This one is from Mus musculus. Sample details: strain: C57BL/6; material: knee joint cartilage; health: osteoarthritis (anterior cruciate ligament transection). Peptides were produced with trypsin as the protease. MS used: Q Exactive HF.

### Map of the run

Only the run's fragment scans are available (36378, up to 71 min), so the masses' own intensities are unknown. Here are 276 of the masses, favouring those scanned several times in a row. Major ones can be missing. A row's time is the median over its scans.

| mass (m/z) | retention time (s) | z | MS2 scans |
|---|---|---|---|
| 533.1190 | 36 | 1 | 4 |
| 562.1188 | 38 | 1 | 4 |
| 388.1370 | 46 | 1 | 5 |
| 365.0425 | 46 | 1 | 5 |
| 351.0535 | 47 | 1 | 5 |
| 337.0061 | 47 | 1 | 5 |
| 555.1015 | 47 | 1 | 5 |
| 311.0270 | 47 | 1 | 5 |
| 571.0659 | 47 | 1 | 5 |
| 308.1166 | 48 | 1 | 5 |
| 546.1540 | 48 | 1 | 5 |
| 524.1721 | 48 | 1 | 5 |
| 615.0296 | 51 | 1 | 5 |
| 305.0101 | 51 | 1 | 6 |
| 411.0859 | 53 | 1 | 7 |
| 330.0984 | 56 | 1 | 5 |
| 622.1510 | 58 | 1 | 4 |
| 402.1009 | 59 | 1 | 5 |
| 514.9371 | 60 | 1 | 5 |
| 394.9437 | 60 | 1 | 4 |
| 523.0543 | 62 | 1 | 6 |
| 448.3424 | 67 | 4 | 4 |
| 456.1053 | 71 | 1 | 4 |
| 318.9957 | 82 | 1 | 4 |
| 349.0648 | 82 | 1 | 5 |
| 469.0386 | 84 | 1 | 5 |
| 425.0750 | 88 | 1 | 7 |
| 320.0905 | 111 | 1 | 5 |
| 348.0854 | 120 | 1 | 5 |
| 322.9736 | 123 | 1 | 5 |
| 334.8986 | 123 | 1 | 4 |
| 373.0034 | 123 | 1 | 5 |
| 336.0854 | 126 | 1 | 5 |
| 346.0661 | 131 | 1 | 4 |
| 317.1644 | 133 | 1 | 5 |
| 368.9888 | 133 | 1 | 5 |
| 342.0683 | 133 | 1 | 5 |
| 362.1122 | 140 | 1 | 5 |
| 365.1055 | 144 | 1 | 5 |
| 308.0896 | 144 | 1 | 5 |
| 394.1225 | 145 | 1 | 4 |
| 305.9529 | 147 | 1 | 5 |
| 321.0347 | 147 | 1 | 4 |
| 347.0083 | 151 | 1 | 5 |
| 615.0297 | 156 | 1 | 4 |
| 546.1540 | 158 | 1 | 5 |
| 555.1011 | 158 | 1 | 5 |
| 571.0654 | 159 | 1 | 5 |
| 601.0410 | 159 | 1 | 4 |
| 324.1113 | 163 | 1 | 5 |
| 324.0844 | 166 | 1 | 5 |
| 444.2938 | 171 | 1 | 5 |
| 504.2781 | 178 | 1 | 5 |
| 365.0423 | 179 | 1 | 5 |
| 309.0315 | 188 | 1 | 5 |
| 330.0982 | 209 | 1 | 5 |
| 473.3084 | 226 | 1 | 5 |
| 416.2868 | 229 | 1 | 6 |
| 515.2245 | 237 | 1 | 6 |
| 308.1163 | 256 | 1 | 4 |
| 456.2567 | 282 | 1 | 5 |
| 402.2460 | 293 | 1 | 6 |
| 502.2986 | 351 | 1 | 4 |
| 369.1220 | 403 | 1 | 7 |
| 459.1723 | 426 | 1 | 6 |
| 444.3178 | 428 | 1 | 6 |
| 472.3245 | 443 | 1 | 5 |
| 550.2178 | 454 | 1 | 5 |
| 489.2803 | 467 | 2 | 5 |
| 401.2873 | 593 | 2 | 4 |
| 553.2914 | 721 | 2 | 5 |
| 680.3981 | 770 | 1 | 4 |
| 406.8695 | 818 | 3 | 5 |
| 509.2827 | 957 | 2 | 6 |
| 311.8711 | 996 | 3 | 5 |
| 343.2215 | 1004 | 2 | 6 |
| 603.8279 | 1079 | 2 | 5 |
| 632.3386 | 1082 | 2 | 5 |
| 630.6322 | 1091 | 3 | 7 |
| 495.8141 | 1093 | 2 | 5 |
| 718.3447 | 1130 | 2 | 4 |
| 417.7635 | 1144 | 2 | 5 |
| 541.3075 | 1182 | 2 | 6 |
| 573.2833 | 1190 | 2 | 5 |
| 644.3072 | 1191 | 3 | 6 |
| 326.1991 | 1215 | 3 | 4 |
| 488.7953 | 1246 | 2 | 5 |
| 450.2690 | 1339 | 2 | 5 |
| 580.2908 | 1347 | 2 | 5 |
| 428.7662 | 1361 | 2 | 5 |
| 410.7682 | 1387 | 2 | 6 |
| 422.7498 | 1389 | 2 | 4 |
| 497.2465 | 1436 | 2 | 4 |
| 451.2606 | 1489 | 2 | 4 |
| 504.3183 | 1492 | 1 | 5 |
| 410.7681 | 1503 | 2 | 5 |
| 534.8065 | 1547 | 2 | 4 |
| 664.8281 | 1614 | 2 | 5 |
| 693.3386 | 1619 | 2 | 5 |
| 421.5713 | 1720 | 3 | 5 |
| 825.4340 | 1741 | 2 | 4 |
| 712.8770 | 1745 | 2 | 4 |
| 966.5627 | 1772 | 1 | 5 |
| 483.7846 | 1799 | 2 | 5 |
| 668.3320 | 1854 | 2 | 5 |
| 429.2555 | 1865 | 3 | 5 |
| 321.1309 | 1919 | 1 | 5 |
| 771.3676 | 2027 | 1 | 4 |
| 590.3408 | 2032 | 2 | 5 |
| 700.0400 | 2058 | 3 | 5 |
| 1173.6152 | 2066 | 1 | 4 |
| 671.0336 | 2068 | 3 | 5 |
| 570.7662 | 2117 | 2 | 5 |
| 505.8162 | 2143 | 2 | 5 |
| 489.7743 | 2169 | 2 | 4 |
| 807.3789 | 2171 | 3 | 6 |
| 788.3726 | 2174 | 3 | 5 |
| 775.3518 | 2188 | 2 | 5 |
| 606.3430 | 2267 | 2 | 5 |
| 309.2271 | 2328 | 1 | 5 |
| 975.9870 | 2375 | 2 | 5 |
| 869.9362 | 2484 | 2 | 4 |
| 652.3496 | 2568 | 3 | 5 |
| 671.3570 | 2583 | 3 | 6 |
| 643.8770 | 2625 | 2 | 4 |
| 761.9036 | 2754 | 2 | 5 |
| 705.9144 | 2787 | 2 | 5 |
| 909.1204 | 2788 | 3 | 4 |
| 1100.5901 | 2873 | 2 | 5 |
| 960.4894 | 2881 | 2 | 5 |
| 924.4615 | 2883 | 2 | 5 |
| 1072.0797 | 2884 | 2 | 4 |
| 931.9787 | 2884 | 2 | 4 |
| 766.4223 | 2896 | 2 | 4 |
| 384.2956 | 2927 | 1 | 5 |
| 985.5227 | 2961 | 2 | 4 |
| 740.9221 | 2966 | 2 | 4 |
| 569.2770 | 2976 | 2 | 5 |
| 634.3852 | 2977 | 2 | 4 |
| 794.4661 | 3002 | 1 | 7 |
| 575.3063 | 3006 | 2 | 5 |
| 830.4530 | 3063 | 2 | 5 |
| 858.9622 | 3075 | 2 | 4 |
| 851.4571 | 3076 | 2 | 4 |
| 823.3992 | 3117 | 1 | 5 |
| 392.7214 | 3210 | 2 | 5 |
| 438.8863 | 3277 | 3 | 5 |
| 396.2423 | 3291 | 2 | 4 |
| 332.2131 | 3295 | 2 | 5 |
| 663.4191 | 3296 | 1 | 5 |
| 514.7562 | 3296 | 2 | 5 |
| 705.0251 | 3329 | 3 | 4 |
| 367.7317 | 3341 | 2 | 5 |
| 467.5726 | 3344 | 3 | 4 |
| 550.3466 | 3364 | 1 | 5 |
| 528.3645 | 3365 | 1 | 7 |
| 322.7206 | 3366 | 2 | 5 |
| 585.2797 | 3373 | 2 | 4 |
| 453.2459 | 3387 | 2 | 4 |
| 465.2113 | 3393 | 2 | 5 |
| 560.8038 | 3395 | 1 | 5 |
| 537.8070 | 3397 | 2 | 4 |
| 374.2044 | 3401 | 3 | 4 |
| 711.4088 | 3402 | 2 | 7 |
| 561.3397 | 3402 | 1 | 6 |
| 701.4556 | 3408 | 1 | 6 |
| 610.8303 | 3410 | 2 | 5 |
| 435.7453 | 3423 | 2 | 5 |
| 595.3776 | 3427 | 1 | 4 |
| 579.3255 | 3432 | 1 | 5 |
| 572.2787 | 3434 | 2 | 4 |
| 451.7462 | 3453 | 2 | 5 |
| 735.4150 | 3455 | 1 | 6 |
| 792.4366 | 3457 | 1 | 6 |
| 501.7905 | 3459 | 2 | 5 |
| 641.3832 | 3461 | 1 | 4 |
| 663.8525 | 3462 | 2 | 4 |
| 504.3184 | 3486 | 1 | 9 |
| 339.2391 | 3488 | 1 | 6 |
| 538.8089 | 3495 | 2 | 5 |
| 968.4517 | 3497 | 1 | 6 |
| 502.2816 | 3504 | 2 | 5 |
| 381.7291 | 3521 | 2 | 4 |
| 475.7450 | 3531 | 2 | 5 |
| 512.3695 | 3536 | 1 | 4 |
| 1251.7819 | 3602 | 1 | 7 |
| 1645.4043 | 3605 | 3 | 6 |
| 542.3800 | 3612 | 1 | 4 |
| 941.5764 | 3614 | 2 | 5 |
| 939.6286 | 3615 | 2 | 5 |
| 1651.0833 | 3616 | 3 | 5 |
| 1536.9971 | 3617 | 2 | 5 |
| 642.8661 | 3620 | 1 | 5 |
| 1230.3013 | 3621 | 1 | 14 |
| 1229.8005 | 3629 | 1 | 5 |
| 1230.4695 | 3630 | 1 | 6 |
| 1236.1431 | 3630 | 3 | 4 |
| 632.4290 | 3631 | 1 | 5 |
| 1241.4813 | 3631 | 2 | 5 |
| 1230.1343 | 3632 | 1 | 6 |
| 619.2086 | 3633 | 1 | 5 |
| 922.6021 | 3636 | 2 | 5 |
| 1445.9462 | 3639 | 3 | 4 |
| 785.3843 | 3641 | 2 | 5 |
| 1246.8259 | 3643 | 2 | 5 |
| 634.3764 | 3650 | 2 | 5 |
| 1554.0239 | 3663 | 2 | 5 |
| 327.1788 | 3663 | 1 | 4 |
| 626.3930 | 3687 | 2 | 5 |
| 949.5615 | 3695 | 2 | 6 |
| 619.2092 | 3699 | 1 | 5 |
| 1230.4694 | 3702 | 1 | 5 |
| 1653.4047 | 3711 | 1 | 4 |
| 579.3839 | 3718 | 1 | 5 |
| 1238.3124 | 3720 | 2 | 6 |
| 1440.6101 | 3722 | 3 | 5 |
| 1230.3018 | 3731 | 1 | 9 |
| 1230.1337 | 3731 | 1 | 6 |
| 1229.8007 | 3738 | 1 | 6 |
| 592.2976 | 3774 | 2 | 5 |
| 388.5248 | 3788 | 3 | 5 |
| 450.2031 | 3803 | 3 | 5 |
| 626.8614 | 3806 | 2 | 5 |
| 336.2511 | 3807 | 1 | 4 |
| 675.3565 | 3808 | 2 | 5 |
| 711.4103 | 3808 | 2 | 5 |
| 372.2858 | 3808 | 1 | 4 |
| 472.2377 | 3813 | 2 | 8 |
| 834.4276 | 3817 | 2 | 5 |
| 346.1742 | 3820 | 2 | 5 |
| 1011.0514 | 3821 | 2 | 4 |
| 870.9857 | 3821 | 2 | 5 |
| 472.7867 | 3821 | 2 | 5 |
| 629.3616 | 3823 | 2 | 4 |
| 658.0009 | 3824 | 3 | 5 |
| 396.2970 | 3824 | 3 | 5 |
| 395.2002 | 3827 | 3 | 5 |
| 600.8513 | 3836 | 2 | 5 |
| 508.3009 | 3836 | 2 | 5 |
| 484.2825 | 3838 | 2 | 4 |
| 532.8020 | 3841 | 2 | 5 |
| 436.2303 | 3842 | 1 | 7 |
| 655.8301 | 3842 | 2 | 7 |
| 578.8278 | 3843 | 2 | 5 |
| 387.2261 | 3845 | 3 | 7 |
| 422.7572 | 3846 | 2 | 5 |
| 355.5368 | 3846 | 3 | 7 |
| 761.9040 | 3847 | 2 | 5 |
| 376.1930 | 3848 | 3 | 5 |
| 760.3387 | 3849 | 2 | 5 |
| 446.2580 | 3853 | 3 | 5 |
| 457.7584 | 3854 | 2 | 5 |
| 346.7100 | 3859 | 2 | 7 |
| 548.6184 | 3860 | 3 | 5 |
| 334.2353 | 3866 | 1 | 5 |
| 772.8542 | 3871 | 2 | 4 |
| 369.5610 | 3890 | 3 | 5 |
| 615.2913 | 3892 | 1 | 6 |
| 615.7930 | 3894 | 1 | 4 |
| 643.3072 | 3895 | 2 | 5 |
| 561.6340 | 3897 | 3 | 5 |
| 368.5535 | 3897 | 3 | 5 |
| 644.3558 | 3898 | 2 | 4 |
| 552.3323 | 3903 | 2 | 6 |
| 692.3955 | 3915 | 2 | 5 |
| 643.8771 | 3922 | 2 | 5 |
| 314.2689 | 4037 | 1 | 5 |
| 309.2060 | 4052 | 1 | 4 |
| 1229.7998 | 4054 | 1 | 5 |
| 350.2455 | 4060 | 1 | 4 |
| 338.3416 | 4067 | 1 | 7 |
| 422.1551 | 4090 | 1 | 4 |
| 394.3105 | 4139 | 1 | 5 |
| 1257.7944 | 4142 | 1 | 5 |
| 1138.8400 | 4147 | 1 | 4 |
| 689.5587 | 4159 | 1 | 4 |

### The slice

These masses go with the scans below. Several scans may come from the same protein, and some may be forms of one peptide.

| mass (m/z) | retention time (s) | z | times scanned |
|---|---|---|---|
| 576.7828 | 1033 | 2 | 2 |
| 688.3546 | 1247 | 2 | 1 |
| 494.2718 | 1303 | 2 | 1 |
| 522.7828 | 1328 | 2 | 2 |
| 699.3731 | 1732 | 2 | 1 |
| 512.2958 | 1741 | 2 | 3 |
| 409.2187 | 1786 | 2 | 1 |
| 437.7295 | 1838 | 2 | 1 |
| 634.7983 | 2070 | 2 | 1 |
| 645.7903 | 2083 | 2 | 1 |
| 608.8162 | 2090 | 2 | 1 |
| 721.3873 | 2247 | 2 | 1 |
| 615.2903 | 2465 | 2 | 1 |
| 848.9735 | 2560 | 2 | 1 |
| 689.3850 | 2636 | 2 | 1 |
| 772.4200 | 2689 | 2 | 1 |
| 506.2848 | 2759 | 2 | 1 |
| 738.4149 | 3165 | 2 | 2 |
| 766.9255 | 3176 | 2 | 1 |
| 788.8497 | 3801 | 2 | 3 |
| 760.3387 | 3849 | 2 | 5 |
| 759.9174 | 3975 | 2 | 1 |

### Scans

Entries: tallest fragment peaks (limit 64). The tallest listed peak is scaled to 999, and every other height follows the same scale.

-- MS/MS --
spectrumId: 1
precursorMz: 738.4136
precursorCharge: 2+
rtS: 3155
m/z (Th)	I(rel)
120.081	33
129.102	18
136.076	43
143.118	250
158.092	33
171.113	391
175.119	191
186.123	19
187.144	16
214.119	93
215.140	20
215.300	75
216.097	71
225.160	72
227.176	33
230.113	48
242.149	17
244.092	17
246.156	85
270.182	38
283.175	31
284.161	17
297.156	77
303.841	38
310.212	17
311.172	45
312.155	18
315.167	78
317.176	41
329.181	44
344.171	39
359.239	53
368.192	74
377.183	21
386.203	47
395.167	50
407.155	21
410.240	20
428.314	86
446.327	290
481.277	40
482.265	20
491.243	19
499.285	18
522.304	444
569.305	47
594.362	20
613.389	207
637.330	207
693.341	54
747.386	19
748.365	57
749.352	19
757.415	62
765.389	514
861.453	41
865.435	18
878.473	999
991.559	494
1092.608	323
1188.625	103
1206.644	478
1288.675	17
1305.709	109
Leading candidate: VAVNTLLQDYLAR (0.99)
From: Cartilage intermediate layer protein 2 (Cilp2, D3Z7H8)
Marked peaks: 175.119 y1; 246.156 y2; 359.239 y3; 522.304 y4; 637.330 y5; 765.389 y6; 878.473 y7; 991.559 y8; 1092.608 y9; 1206.644 y10; 1305.709 y11; 171.113 b2; 270.182 b3; 158.092 y1-NH3; 747.386 y6-H2O; 748.365 y6-NH3; 861.453 y7-NH3; 1188.625 y10-H2O; 143.118 a2; 186.123 internal VN-CO; 187.144 internal TL-CO; 214.119 internal VN; 215.140 internal TL; 216.097 internal NT; 227.176 internal LL; 242.149 internal LQ; 244.092 internal QD; 297.156 internal VNT-H2O; 311.172 internal NTL-H2O; 315.167 internal VNT; 329.181 internal NTL; 386.203 internal AVNT; 407.155 internal QDY; 136.076 immonium Y

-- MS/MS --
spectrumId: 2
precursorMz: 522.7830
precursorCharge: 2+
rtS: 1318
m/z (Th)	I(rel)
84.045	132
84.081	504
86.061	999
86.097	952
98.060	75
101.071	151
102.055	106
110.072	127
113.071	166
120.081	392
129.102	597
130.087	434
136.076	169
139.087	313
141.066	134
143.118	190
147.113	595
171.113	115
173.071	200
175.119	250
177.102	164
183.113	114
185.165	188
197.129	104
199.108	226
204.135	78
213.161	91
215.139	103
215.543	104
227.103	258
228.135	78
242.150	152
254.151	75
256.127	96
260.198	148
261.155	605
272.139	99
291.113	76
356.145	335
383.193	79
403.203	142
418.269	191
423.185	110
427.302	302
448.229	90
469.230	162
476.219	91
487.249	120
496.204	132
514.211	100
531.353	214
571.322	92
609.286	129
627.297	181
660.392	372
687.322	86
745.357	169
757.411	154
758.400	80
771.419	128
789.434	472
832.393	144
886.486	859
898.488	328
Leading candidate: (cam)-TPEELSAIK (0.85)
From: Annexin A5 (Anxa5, P48036)
Marked peaks: 147.113 y1; 260.198 y2; 418.269 y4; 531.353 y5; 660.392 y6; 789.434 y7; 886.486 y8; 256.127 b2; 514.211 b4; 627.297 b5; 129.102 y1-H2O; 130.087 y1-NH3; 771.419 y7-H2O; 496.204 b4-H2O; 609.286 b5-H2O; 228.135 a2; 356.145 internal PEE; 469.230 internal PEEL; 84.045 immonium E-H2O; 84.081 immonium K-NH3; 86.097 immonium L/I; 102.055 immonium E

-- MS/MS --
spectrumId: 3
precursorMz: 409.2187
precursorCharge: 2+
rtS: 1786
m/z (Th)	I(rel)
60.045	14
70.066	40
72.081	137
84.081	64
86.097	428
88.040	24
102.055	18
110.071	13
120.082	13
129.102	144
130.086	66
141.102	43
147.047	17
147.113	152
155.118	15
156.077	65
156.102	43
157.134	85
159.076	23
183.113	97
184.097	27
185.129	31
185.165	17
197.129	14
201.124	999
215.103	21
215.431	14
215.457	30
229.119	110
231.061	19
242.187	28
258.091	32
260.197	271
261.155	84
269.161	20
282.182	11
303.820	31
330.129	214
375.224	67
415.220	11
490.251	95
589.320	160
Leading candidate: DLVDDLK (0.95)
From: Annexin A5 (Anxa5, P48036)
Marked peaks: 147.113 y1; 260.197 y2; 375.224 y3; 490.251 y4; 589.320 y5; 229.119 b2; 129.102 y1-H2O; 130.086 y1-NH3; 242.187 y2-H2O; 88.040 a1; 201.124 a2; 215.103 internal VD; 231.061 internal DD; 330.129 internal VDD; 72.081 immonium V; 84.081 immonium K-NH3; 86.097 immonium L/I

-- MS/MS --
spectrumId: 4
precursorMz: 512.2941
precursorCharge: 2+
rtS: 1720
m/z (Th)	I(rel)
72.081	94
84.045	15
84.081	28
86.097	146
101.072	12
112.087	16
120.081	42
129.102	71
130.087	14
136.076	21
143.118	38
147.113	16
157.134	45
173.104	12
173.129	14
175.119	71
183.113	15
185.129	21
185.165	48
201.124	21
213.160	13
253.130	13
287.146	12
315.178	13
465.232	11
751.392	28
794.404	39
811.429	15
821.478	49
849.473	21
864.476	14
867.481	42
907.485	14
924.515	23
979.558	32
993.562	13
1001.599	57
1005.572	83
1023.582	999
Leading candidate: VLTEIIASR, carrying a sodium ion in place of a proton (+21.982 Da) at an undetermined site (0.65)
From: Annexin A5 (Anxa5, P48036), if the peptide is right
Marked peaks: 175.119 y1; 811.429 y7; 924.515 y8; 213.160 b2; 465.232 b4; 849.473 b8; 315.178 y3-H2O; 794.404 y7-NH3; 907.485 y8-NH3; 185.165 a2; 821.478 a8; 1023.582 precursor; 72.081 immonium V; 86.097 immonium L/I; 112.087 immonium R-NH3

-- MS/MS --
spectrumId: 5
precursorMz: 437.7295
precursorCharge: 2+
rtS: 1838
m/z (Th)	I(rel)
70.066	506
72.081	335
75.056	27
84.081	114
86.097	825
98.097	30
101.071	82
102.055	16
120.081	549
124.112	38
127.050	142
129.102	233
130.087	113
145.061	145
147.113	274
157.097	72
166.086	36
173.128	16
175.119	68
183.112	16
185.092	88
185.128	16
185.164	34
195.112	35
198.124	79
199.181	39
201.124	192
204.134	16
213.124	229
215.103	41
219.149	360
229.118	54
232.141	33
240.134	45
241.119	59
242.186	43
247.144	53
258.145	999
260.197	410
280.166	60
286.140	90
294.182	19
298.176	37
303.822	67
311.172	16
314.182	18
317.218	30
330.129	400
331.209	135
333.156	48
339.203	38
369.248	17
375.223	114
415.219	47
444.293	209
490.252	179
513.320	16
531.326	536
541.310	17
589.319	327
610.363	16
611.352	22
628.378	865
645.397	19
Against scan 3, this peptide measures about 57.02 Da heavier. Recurring here: that scan's y1, y2, y3, y4 and y5. Moved by the same mass: scan 3's b2 to 286.140.
Leading candidate: (cam)-DLVDDLK (0.70)
From: Annexin A5 (Anxa5, P48036), if the peptide is right
Marked peaks: 147.113 y1; 260.197 y2; 375.223 y3; 490.252 y4; 589.319 y5; 286.140 b2; 129.102 y1-H2O; 130.087 y1-NH3; 242.186 y2-H2O; 145.061 a1; 258.145 a2; 330.129 internal VDD; 72.081 immonium V; 84.081 immonium K-NH3; 86.097 immonium L/I

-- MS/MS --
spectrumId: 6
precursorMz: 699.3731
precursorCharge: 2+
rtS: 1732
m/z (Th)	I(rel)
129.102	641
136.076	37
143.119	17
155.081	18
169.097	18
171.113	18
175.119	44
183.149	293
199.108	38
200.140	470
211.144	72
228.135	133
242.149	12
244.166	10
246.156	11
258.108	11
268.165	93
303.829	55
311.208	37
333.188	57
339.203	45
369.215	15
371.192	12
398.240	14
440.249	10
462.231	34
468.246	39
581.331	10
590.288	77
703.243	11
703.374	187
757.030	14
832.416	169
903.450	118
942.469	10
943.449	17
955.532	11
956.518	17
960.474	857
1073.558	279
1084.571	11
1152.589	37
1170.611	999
Leading candidate: (cam)-VAPLGAELQESAR (0.70)
From: Apolipoprotein A-I (Apoa1, Q00623), if the peptide is right
Marked peaks: 175.119 y1; 246.156 y2; 333.188 y3; 462.231 y4; 590.288 y5; 703.374 y6; 832.416 y7; 903.450 y8; 960.474 y9; 1073.558 y10; 1170.611 y11; 228.135 b2; 1152.589 b11; 942.469 y9-H2O; 943.449 y9-NH3; 129.102 a1; 200.140 a2; 143.119 internal LG-CO; 169.097 internal AP; 171.113 internal LG; 183.149 internal PL-CO; 211.144 internal PL; 242.149 internal LQ; 258.108 internal QE; 268.165 internal PLG; 339.203 internal APLG; 371.192 internal ELQ; 468.246 internal PLGAE; 581.331 internal PLGAEL

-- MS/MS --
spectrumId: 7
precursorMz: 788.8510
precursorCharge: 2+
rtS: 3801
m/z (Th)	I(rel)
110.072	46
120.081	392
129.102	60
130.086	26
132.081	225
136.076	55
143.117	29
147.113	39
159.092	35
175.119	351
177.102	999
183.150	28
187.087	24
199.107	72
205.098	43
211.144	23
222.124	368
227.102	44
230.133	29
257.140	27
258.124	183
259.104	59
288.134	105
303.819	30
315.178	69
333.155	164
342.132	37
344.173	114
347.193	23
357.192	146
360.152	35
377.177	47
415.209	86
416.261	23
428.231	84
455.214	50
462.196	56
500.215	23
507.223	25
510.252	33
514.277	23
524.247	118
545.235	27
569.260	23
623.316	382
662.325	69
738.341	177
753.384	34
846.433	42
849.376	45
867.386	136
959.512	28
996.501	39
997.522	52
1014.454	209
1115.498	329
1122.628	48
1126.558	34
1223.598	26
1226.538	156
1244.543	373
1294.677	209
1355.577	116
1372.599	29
Leading candidate: (cam)-FQETFEDVFSDR (0.90)
From: Tartrate-resistant acid phosphatase type 5 (Acp5, Q05117)
Marked peaks: 175.119 y1; 377.177 y3; 524.247 y4; 623.316 y5; 738.341 y6; 867.386 y7; 1014.454 y8; 1115.498 y9; 1244.543 y10; 1372.599 y11; 205.098 b1; 333.155 b2; 462.196 b3; 360.152 y3-NH3; 507.223 y4-NH3; 849.376 y7-H2O; 1226.538 y10-H2O; 1355.577 y11-NH3; 545.235 b4-H2O; 177.102 a1; 120.081 immonium F

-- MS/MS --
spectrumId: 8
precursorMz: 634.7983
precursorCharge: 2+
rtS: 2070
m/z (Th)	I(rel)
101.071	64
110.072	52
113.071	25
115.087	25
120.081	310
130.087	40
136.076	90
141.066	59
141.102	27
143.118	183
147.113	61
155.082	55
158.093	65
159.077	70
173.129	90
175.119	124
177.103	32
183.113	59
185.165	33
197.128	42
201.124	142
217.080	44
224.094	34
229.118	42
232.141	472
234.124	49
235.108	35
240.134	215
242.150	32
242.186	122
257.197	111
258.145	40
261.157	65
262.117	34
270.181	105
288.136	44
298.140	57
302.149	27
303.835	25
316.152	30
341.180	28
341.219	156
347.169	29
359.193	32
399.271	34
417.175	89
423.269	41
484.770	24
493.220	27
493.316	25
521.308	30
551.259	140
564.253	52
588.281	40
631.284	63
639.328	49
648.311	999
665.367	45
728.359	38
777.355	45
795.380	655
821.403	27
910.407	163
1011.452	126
Leading candidate: GTVTDFPGFDGR (0.99)
From: Annexin A5 (Anxa5, P48036)
Marked peaks: 175.119 y1; 232.141 y2; 347.169 y3; 551.259 y5; 648.311 y6; 795.380 y7; 910.407 y8; 1011.452 y9; 159.077 b2; 258.145 b3; 359.193 b4; 158.093 y1-NH3; 631.284 y6-NH3; 141.066 b2-H2O; 240.134 b3-H2O; 341.180 b4-H2O; 155.082 internal PG; 173.129 internal TV-CO; 183.113 internal TV-H2O; 201.124 internal TV; 298.140 internal VTD-H2O; 302.149 internal FPG; 316.152 internal VTD; 417.175 internal DFPG; 120.081 immonium F

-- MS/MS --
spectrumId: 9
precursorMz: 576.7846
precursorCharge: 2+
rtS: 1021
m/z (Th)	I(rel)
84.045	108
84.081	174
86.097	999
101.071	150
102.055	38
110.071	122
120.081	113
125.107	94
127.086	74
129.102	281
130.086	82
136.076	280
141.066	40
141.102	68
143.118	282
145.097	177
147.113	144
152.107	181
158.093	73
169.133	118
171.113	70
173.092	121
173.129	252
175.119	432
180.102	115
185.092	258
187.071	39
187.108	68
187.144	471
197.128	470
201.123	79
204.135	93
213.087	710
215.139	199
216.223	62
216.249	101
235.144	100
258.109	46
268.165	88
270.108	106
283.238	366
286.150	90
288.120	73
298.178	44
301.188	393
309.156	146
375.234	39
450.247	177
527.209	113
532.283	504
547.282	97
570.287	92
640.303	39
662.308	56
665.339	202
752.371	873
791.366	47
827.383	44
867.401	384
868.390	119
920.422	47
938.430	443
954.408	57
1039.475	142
Leading candidate: LTADSSQFQR (0.99)
From: Integrin beta-2-like protein (Itgb2l, Q3UV74)
Marked peaks: 175.119 y1; 450.247 y3; 665.339 y5; 752.371 y6; 867.401 y7; 938.430 y8; 1039.475 y9; 215.139 b2; 158.093 y1-NH3; 286.150 y2-NH3; 920.422 y8-H2O; 197.128 b2-H2O; 268.165 b3-H2O; 187.144 a2; 145.097 internal TA-CO; 173.092 internal TA; 187.071 internal AD; 270.108 internal TAD-H2O; 288.120 internal TAD; 84.045 immonium Q-NH3; 86.097 immonium L/I; 101.071 immonium Q; 120.081 immonium F

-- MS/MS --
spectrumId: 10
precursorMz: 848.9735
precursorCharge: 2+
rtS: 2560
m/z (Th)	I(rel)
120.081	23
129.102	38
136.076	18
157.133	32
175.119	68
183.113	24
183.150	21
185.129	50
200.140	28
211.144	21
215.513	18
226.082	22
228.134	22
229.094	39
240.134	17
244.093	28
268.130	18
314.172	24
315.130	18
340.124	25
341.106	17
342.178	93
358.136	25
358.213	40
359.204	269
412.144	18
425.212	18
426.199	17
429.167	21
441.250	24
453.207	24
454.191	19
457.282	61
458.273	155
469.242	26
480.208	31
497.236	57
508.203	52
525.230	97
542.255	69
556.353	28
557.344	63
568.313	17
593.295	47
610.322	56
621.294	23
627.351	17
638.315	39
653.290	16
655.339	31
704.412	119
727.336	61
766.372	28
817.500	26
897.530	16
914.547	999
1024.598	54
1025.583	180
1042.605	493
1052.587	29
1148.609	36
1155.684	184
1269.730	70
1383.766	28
Leading candidate: LAENNIQPIFVVPSR (0.99)
From: Integrin beta-2-like protein (Itgb2l, Q3UV74)
Marked peaks: 175.119 y1; 359.204 y3; 458.273 y4; 557.344 y5; 704.412 y6; 817.500 y7; 914.547 y8; 1042.605 y9; 1155.684 y10; 1269.730 y11; 1383.766 y12; 185.129 b2; 314.172 b3; 542.255 b5; 655.339 b6; 342.178 y3-NH3; 441.250 y4-NH3; 897.530 y8-NH3; 1024.598 y9-H2O; 1025.583 y9-NH3; 525.230 b5-NH3; 638.315 b6-NH3; 766.372 b7-NH3; 157.133 a2; 627.351 a6; 183.150 internal PI-CO; 200.140 internal NI-CO; 211.144 internal PI; 226.082 internal EN-H2O; 228.134 internal NI; 229.094 internal NN; 244.093 internal EN; 315.130 internal AEN; 340.124 internal ENN-H2O; 358.136 internal ENN; 358.213 internal PIF; 457.282 internal PIFV; 556.353 internal PIFVV; 120.081 immonium F

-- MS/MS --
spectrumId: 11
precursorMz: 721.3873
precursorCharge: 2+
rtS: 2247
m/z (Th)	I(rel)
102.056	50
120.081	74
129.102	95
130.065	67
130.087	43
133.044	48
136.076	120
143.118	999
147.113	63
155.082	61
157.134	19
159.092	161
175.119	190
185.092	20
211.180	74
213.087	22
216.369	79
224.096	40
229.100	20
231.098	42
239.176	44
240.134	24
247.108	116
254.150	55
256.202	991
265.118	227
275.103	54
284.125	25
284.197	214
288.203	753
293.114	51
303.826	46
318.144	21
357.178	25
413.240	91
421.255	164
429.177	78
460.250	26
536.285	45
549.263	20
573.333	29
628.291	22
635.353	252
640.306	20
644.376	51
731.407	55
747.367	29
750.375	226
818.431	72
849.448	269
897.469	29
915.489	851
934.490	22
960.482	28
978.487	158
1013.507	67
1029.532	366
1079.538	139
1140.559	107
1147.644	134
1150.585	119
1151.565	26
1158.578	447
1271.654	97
Leading candidate: (cam)-LLENPSSALGDIR (0.75)
From: Cartilage intermediate layer protein 2 (Cilp2, D3Z7H8), if the peptide is right
Marked peaks: 175.119 y1; 288.203 y2; 460.250 y4; 573.333 y5; 644.376 y6; 731.407 y7; 818.431 y8; 915.489 y9; 1029.532 y10; 1158.578 y11; 1271.654 y12; 284.197 b2; 413.240 b3; 897.469 y9-H2O; 1140.559 y11-H2O; 143.118 a1; 256.202 a2; 185.092 internal PS; 357.178 internal LEN; 102.056 immonium E

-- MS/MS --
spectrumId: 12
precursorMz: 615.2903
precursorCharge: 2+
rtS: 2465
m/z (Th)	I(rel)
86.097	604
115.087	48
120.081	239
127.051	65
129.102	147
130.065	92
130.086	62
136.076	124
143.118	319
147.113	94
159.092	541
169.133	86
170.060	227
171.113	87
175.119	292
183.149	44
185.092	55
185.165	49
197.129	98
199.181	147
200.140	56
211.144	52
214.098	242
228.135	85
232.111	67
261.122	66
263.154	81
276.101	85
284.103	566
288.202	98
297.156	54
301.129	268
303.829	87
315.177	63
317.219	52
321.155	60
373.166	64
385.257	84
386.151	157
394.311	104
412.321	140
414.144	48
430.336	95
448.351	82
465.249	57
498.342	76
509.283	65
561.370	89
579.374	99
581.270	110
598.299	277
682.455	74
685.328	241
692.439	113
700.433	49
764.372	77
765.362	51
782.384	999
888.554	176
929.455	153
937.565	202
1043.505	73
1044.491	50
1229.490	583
Leading candidate: WNFPSPYYR (0.99)
From: Tartrate-resistant acid phosphatase type 5 (Acp5, Q05117)
Marked peaks: 175.119 y1; 598.299 y4; 685.328 y5; 782.384 y6; 929.455 y7; 1043.505 y8; 301.129 b2; 321.155 y2-NH3; 581.270 y4-NH3; 764.372 y6-H2O; 765.362 y6-NH3; 284.103 b2-NH3; 185.092 internal PS; 261.122 internal PY; 120.081 immonium F; 136.076 immonium Y; 159.092 immonium W

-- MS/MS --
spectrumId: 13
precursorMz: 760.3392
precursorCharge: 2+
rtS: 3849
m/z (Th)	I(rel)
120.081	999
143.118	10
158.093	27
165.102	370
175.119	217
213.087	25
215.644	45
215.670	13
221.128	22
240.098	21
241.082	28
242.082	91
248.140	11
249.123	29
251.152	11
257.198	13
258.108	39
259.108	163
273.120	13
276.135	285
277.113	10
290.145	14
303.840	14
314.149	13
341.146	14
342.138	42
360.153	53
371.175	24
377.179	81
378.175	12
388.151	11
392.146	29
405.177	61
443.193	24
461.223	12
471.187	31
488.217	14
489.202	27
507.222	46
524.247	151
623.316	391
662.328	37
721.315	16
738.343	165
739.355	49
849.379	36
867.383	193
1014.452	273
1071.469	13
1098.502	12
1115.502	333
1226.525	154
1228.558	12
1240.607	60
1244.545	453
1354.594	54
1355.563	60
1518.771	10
Relative to scan 7, this peptide measures about 57.02 Da lighter. The peaks in common include scan 7's y3, y4, y5, y6, y7, y8, y9 and y10. Shifted by that mass: that scan's b2 to 276.135, b3 to 405.177.
Leading candidate: FQETFEDVFSDR (0.99)
From: Tartrate-resistant acid phosphatase type 5 (Acp5, Q05117)
Marked peaks: 175.119 y1; 290.145 y2; 377.179 y3; 524.247 y4; 623.316 y5; 738.343 y6; 867.383 y7; 1014.452 y8; 1115.502 y9; 1244.545 y10; 276.135 b2; 405.177 b3; 158.093 y1-NH3; 273.120 y2-NH3; 360.153 y3-NH3; 507.222 y4-NH3; 721.315 y6-NH3; 849.379 y7-H2O; 1226.525 y10-H2O; 1354.594 y11-H2O; 259.108 b2-NH3; 388.151 b3-NH3; 488.217 b4-H2O; 489.202 b4-NH3; 248.140 a2; 221.128 internal TF-CO; 240.098 internal QE-H2O; 249.123 internal TF; 258.108 internal QE; 392.146 internal FED; 120.081 immonium F

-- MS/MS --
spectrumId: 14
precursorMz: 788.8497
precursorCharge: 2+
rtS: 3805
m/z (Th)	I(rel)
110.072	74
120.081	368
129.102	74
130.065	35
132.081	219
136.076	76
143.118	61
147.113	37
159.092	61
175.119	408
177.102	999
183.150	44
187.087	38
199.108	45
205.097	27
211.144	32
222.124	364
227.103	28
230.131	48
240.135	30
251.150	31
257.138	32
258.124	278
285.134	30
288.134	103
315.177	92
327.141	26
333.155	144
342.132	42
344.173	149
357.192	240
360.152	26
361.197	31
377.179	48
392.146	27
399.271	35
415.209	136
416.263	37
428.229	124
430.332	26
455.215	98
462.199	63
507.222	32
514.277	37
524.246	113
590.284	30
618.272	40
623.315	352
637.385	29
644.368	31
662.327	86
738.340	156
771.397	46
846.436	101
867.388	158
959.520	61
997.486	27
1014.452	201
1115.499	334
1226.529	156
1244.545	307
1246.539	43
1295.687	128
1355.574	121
Same precursor as scan 7 and at about the same time. Shared peaks include scan 7's y3, y4, y5, y6, y7, y8, y9 and y10.
Leading candidate: (cam)-FQETFEDVFSDR (0.90)
From: Tartrate-resistant acid phosphatase type 5 (Acp5, Q05117)
Marked peaks: 175.119 y1; 377.179 y3; 524.246 y4; 623.315 y5; 738.340 y6; 867.388 y7; 1014.452 y8; 1115.499 y9; 1244.545 y10; 205.097 b1; 333.155 b2; 462.199 b3; 360.152 y3-NH3; 507.222 y4-NH3; 1226.529 y10-H2O; 1355.574 y11-NH3; 177.102 a1; 392.146 internal FED; 120.081 immonium F

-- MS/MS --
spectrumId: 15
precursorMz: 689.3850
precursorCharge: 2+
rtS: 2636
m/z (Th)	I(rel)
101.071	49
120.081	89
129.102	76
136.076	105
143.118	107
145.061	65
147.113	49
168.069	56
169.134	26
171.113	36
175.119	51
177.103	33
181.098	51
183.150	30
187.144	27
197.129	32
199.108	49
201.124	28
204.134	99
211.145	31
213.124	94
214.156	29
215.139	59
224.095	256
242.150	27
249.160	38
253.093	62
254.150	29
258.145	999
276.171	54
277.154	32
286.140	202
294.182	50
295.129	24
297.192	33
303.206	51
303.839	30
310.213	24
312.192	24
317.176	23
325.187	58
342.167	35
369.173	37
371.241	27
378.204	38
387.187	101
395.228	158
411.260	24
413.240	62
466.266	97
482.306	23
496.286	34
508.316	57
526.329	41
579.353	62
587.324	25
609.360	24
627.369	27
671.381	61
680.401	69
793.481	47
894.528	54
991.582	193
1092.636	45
Leading candidate: (cam)-DITPTLTLYVGK (0.70)
From: Haptoglobin (Hp, Q61646), if the peptide is right
Marked peaks: 147.113 y1; 204.134 y2; 303.206 y3; 466.266 y4; 579.353 y5; 680.401 y6; 793.481 y7; 894.528 y8; 991.582 y9; 1092.636 y10; 286.140 b2; 387.187 b3; 129.102 y1-H2O; 369.173 b3-H2O; 145.061 a1; 258.145 a2; 171.113 internal TP-CO; 181.098 internal TP-H2O; 187.144 internal IT-CO; 197.129 internal IT-H2O; 199.108 internal TP; 215.139 internal IT; 249.160 internal LY-CO; 277.154 internal LY; 294.182 internal ITP-H2O; 312.192 internal ITP; 378.204 internal TLY; 413.240 internal ITPT; 136.076 immonium Y

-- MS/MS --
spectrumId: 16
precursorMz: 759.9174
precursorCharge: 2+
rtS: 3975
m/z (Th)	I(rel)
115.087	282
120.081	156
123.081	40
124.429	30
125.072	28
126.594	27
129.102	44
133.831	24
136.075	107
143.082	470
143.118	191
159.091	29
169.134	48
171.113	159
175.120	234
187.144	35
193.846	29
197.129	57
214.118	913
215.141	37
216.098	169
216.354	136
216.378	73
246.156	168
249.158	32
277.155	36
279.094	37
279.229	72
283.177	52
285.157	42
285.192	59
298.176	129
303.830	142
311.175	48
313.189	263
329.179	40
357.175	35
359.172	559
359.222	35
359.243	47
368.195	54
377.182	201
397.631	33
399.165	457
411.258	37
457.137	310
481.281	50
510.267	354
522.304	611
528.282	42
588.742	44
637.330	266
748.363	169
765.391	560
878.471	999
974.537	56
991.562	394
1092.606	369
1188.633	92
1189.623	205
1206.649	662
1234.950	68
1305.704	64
Relative to scan 1, the neutral mass is about 43.01 Da heavier. Shared peaks include scan 1's y4, y5, y6, y7, y8, y9, y10 and y11. Shifted by that mass: that scan's b2 to 214.118, b3 to 313.189.
Leading candidate: (carb)-VAVNTLLQDYLAR (0.85)
From: Cartilage intermediate layer protein 2 (Cilp2, D3Z7H8)
Marked peaks: 175.120 y1; 246.156 y2; 359.243 y3; 522.304 y4; 637.330 y5; 765.391 y6; 878.471 y7; 991.562 y8; 1092.606 y9; 1206.649 y10; 1305.704 y11; 143.082 b1; 214.118 b2; 313.189 b3; 528.282 b5; 748.363 y6-NH3; 974.537 y8-NH3; 1188.633 y10-H2O; 1189.623 y10-NH3; 510.267 b5-H2O; 115.087 a1; 285.192 a3; 143.118 internal AV-CO; 171.113 internal AV; 187.144 internal TL-CO; 197.129 internal TL-H2O; 215.141 internal TL; 216.098 internal NT; 249.158 internal YL-CO; 277.155 internal YL; 285.157 internal AVN; 357.175 internal LQD; 136.075 immonium Y

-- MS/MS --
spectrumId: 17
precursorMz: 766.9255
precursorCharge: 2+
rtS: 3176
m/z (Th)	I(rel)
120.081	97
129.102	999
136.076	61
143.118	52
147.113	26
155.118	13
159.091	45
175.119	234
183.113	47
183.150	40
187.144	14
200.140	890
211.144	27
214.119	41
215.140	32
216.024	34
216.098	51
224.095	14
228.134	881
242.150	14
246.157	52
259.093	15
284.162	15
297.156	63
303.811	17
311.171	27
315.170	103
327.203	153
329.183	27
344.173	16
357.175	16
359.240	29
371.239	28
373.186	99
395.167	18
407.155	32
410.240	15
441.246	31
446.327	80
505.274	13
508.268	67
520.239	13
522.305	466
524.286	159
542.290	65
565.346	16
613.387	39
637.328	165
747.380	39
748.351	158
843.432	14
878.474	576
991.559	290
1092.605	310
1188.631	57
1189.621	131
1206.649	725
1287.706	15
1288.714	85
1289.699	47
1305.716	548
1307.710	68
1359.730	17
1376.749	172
Against scan 1, this peptide measures about 57.02 Da heavier. Recurring here: that scan's y3, y4, y5, y7, y8, y9, y10 and y11. Shifted by that mass: that scan's b2 to 228.134, b3 to 327.203.
Leading candidate: (cam)-VAVNTLLQDYLAR (0.85)
From: Cartilage intermediate layer protein 2 (Cilp2, D3Z7H8)
Marked peaks: 175.119 y1; 246.157 y2; 359.240 y3; 522.305 y4; 637.328 y5; 878.474 y7; 991.559 y8; 1092.605 y9; 1206.649 y10; 1305.716 y11; 1376.749 y12; 228.134 b2; 327.203 b3; 441.246 b4; 542.290 b5; 1287.706 b11; 505.274 y4-NH3; 747.380 y6-H2O; 1188.631 y10-H2O; 1189.621 y10-NH3; 1359.730 y12-NH3; 524.286 b5-H2O; 129.102 a1; 200.140 a2; 187.144 internal TL-CO; 214.119 internal VN; 215.140 internal TL; 216.098 internal NT; 242.150 internal LQ; 311.171 internal NTL-H2O; 329.183 internal NTL; 357.175 internal LQD; 407.155 internal QDY; 520.239 internal LQDY; 136.076 immonium Y

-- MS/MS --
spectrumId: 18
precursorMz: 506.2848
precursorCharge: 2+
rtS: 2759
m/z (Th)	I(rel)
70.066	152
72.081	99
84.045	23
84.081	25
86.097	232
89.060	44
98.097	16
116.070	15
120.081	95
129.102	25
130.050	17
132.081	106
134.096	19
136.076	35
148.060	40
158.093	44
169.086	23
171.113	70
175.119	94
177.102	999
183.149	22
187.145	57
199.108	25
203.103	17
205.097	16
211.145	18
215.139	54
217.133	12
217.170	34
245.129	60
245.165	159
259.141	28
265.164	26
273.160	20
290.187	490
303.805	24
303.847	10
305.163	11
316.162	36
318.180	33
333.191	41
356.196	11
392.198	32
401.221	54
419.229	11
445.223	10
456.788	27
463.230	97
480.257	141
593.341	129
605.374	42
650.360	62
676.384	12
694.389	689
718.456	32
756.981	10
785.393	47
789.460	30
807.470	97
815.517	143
Leading candidate: (cam)-FITIFGTR (0.85)
From: Annexin A5 (Anxa5, P48036)
Marked peaks: 175.119 y1; 333.191 y3; 480.257 y4; 593.341 y5; 694.389 y6; 807.470 y7; 205.097 b1; 318.180 b2; 419.229 b3; 158.093 y1-NH3; 259.141 y2-NH3; 316.162 y3-NH3; 463.230 y4-NH3; 676.384 y6-H2O; 789.460 y7-H2O; 401.221 b3-H2O; 177.102 a1; 290.187 a2; 187.145 internal IT-CO; 215.139 internal IT; 86.097 immonium L/I; 120.081 immonium F

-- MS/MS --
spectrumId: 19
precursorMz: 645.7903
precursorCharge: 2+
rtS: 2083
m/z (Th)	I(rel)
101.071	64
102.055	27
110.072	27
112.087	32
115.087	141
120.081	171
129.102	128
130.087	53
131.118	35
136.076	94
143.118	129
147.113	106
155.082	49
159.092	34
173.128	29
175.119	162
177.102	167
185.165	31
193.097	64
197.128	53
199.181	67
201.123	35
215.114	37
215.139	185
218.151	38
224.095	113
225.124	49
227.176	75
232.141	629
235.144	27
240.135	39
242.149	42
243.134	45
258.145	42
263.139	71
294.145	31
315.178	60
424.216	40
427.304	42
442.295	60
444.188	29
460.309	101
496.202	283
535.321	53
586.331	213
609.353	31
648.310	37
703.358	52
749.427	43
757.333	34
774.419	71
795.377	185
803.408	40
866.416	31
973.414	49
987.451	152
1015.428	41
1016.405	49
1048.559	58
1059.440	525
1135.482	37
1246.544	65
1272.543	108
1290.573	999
Leading candidate: GTVTDFPGFDGR with a sodium ion in place of a proton (+21.982 Da); the site is not settled (0.40)
From: Annexin A5 (Anxa5, P48036), if the peptide is right
Marked peaks: 175.119 y1; 232.141 y2; 648.310 y6; 795.377 y7; 258.145 b3; 496.202 b5; 1059.440 b10; 215.114 y2-NH3; 1015.428 y9-H2O; 1016.405 y9-NH3; 240.135 b3-H2O; 1290.573 precursor; 112.087 immonium R-NH3; 120.081 immonium F

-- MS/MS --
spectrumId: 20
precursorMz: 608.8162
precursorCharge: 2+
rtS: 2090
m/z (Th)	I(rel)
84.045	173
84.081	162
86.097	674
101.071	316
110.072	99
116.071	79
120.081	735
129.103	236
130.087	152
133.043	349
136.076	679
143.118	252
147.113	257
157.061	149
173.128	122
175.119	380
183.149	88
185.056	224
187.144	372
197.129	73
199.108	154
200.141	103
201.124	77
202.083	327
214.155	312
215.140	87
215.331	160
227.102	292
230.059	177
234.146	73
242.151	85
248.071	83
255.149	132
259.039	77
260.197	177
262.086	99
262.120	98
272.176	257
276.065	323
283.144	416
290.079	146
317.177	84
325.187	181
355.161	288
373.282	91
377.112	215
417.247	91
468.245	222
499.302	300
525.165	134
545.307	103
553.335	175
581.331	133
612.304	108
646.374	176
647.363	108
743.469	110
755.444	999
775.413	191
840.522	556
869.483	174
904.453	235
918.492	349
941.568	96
Leading candidate: C(cam)DTPEQLLLK (0.99)
From: Integrin beta-2-like protein (Itgb2l, Q3UV74)
Marked peaks: 147.113 y1; 260.197 y2; 373.282 y3; 743.469 y6; 840.522 y7; 941.568 y8; 276.065 b2; 377.112 b3; 129.103 y1-H2O; 130.087 y1-NH3; 133.043 a1; 248.071 a2; 355.161 internal PEQ; 468.245 internal PEQL; 581.331 internal PEQLL; 84.045 immonium E-H2O; 84.081 immonium K-NH3; 86.097 immonium L/I; 101.071 immonium Q

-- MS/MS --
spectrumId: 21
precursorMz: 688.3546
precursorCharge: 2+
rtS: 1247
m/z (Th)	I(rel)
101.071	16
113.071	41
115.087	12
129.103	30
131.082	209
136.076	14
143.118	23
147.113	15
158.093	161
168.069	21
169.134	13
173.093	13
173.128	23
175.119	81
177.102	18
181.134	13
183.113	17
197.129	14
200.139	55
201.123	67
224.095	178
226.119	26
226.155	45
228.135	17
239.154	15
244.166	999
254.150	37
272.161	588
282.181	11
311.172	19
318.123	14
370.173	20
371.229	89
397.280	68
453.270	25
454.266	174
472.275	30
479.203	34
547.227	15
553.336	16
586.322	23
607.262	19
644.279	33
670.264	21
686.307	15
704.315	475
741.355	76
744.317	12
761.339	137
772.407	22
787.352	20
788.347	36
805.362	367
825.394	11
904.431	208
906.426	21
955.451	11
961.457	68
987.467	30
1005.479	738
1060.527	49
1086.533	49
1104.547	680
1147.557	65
Leading candidate: (cam)-TLVTVTPQGSC(cam)R (0.50)
From: Cartilage intermediate layer protein 2 (Cilp2, D3Z7H8), if the peptide is right
Marked peaks: 175.119 y1; 479.203 y4; 607.262 y5; 704.315 y6; 805.362 y7; 904.431 y8; 1005.479 y9; 1104.547 y10; 272.161 b2; 371.229 b3; 472.275 b4; 158.093 y1-NH3; 318.123 y2-NH3; 686.307 y6-H2O; 787.352 y7-H2O; 987.467 y9-H2O; 1086.533 y10-H2O; 254.150 b2-H2O; 454.266 b4-H2O; 553.336 b5-H2O; 131.082 a1; 244.166 a2; 173.128 internal VT-CO; 183.113 internal VT-H2O; 201.123 internal VT; 226.119 internal PQ; 370.173 internal PQGS; 101.071 immonium Q

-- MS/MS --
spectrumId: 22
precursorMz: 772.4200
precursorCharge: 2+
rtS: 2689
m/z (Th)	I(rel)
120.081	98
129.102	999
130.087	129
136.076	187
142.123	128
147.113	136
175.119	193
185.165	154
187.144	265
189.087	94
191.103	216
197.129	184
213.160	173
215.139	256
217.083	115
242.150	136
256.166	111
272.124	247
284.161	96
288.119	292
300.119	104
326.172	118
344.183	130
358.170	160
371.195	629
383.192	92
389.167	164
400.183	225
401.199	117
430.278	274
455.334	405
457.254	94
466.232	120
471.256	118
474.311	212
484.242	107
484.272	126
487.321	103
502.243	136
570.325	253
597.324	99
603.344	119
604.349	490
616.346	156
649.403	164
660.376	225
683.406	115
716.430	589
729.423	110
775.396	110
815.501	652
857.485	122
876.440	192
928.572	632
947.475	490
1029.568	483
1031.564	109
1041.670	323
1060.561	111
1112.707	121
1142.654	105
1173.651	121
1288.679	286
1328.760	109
Leading candidate: (cam)-VVDLLATDADIVSR (0.70)
From: Adenylosuccinate synthetase isozyme 1 (Adss1, P28650), if the peptide is right
Marked peaks: 175.119 y1; 474.311 y4; 660.376 y6; 775.396 y7; 876.440 y8; 947.475 y9; 1060.561 y10; 1173.651 y11; 1288.679 y12; 256.166 b2; 371.195 b3; 484.272 b4; 129.102 a1; 288.119 internal ATD

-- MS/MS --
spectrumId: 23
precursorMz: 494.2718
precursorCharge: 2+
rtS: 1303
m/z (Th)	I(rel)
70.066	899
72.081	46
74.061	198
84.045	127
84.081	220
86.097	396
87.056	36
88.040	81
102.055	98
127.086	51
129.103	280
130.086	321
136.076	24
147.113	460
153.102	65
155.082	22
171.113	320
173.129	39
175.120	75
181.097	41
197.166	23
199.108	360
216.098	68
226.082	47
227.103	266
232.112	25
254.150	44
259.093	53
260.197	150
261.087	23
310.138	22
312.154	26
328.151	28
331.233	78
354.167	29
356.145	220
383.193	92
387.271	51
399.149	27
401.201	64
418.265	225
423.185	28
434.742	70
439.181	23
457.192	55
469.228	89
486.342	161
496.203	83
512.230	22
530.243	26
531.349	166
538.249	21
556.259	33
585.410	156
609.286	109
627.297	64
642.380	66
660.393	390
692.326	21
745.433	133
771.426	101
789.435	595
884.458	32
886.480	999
Against scan 2, this peptide measures about 57.02 Da lighter. The peaks in common include scan 2's y1, y2, y4, y5, y6, y7 and y8. Moved by the same mass: that scan's b2 to 199.108, b4 to 457.192.
Leading candidate: TPEELSAIK (0.99)
From: Annexin A5 (Anxa5, P48036)
Marked peaks: 147.113 y1; 260.197 y2; 331.233 y3; 418.265 y4; 531.349 y5; 660.393 y6; 789.435 y7; 886.480 y8; 199.108 b2; 328.151 b3; 457.192 b4; 129.103 y1-H2O; 130.086 y1-NH3; 642.380 y6-H2O; 771.426 y7-H2O; 434.742 y8-H2O^2; 181.097 b2-H2O; 310.138 b3-H2O; 439.181 b4-H2O; 74.061 a1; 171.113 a2; 227.103 internal PE; 259.093 internal EE; 356.145 internal PEE; 401.201 internal ELSA; 469.228 internal PEEL; 556.259 internal PEELS; 627.297 internal PEELSA; 70.066 immonium P; 84.045 immonium E-H2O; 84.081 immonium K-NH3; 86.097 immonium L/I; 102.055 immonium E

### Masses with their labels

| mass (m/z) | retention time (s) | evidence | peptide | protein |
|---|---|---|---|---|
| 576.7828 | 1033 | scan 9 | LTADSSQFQR | Itgb2l |
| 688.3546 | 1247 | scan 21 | (cam)-TLVTVTPQGSC(cam)R (uncertain) | Cilp2, if the peptide is right |
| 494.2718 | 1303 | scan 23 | TPEELSAIK | Anxa5 |
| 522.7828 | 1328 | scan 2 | (cam)-TPEELSAIK | Anxa5 |
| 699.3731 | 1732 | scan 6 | (cam)-VAPLGAELQESAR (uncertain) | Apoa1, if the peptide is right |
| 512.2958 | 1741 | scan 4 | VLTEIIASR and a sodium ion in place of a proton (+21.982 Da), position not fixed by the fragments (uncertain) | Anxa5, if the peptide is right |
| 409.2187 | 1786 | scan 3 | DLVDDLK | Anxa5 |
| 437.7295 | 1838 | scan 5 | (cam)-DLVDDLK (uncertain) | Anxa5, if the peptide is right |
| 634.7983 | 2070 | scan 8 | GTVTDFPGFDGR | Anxa5 |
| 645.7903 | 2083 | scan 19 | GTVTDFPGFDGR with a sodium ion in place of a proton (+21.982 Da) (unlocalised) (only a guess) | Anxa5, if the peptide is right |
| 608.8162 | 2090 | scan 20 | C(cam)DTPEQLLLK | Itgb2l |
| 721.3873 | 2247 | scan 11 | (cam)-LLENPSSALGDIR (uncertain) | Cilp2, if the peptide is right |
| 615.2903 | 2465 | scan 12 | WNFPSPYYR | Acp5 |
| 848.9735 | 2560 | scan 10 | LAENNIQPIFVVPSR | Itgb2l |
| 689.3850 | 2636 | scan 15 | (cam)-DITPTLTLYVGK (uncertain) | Hp, if the peptide is right |
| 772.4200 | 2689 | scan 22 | (cam)-VVDLLATDADIVSR (uncertain) | Adss1, if the peptide is right |
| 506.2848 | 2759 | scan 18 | (cam)-FITIFGTR | Anxa5 |
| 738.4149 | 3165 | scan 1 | VAVNTLLQDYLAR | Cilp2 |
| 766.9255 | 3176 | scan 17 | (cam)-VAVNTLLQDYLAR | Cilp2 |
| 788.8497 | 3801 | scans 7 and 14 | (cam)-FQETFEDVFSDR | Acp5 |
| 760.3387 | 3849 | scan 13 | FQETFEDVFSDR | Acp5 |
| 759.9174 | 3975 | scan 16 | (carb)-VAVNTLLQDYLAR | Cilp2 |

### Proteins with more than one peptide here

- Scans 2, 3, 8, 18 and 23: 4 peptides of Annexin A5 (Anxa5, P48036). These scans cover residues 5-16, 62-68, 116-124 and 192-199 of its 319 residues. Scans 4, 5 and 19 may belong here too.
- Scans 7, 12, 13 and 14: 2 peptides of Tartrate-resistant acid phosphatase type 5 (Acp5, Q05117). These scans cover residues 88-99 and 132-140 of its 327 residues.
- Scans 9, 10 and 20: 3 peptides of Integrin beta-2-like protein (Itgb2l, Q3UV74). These scans cover residues 62-71, 182-191 and 283-297 of its 738 residues.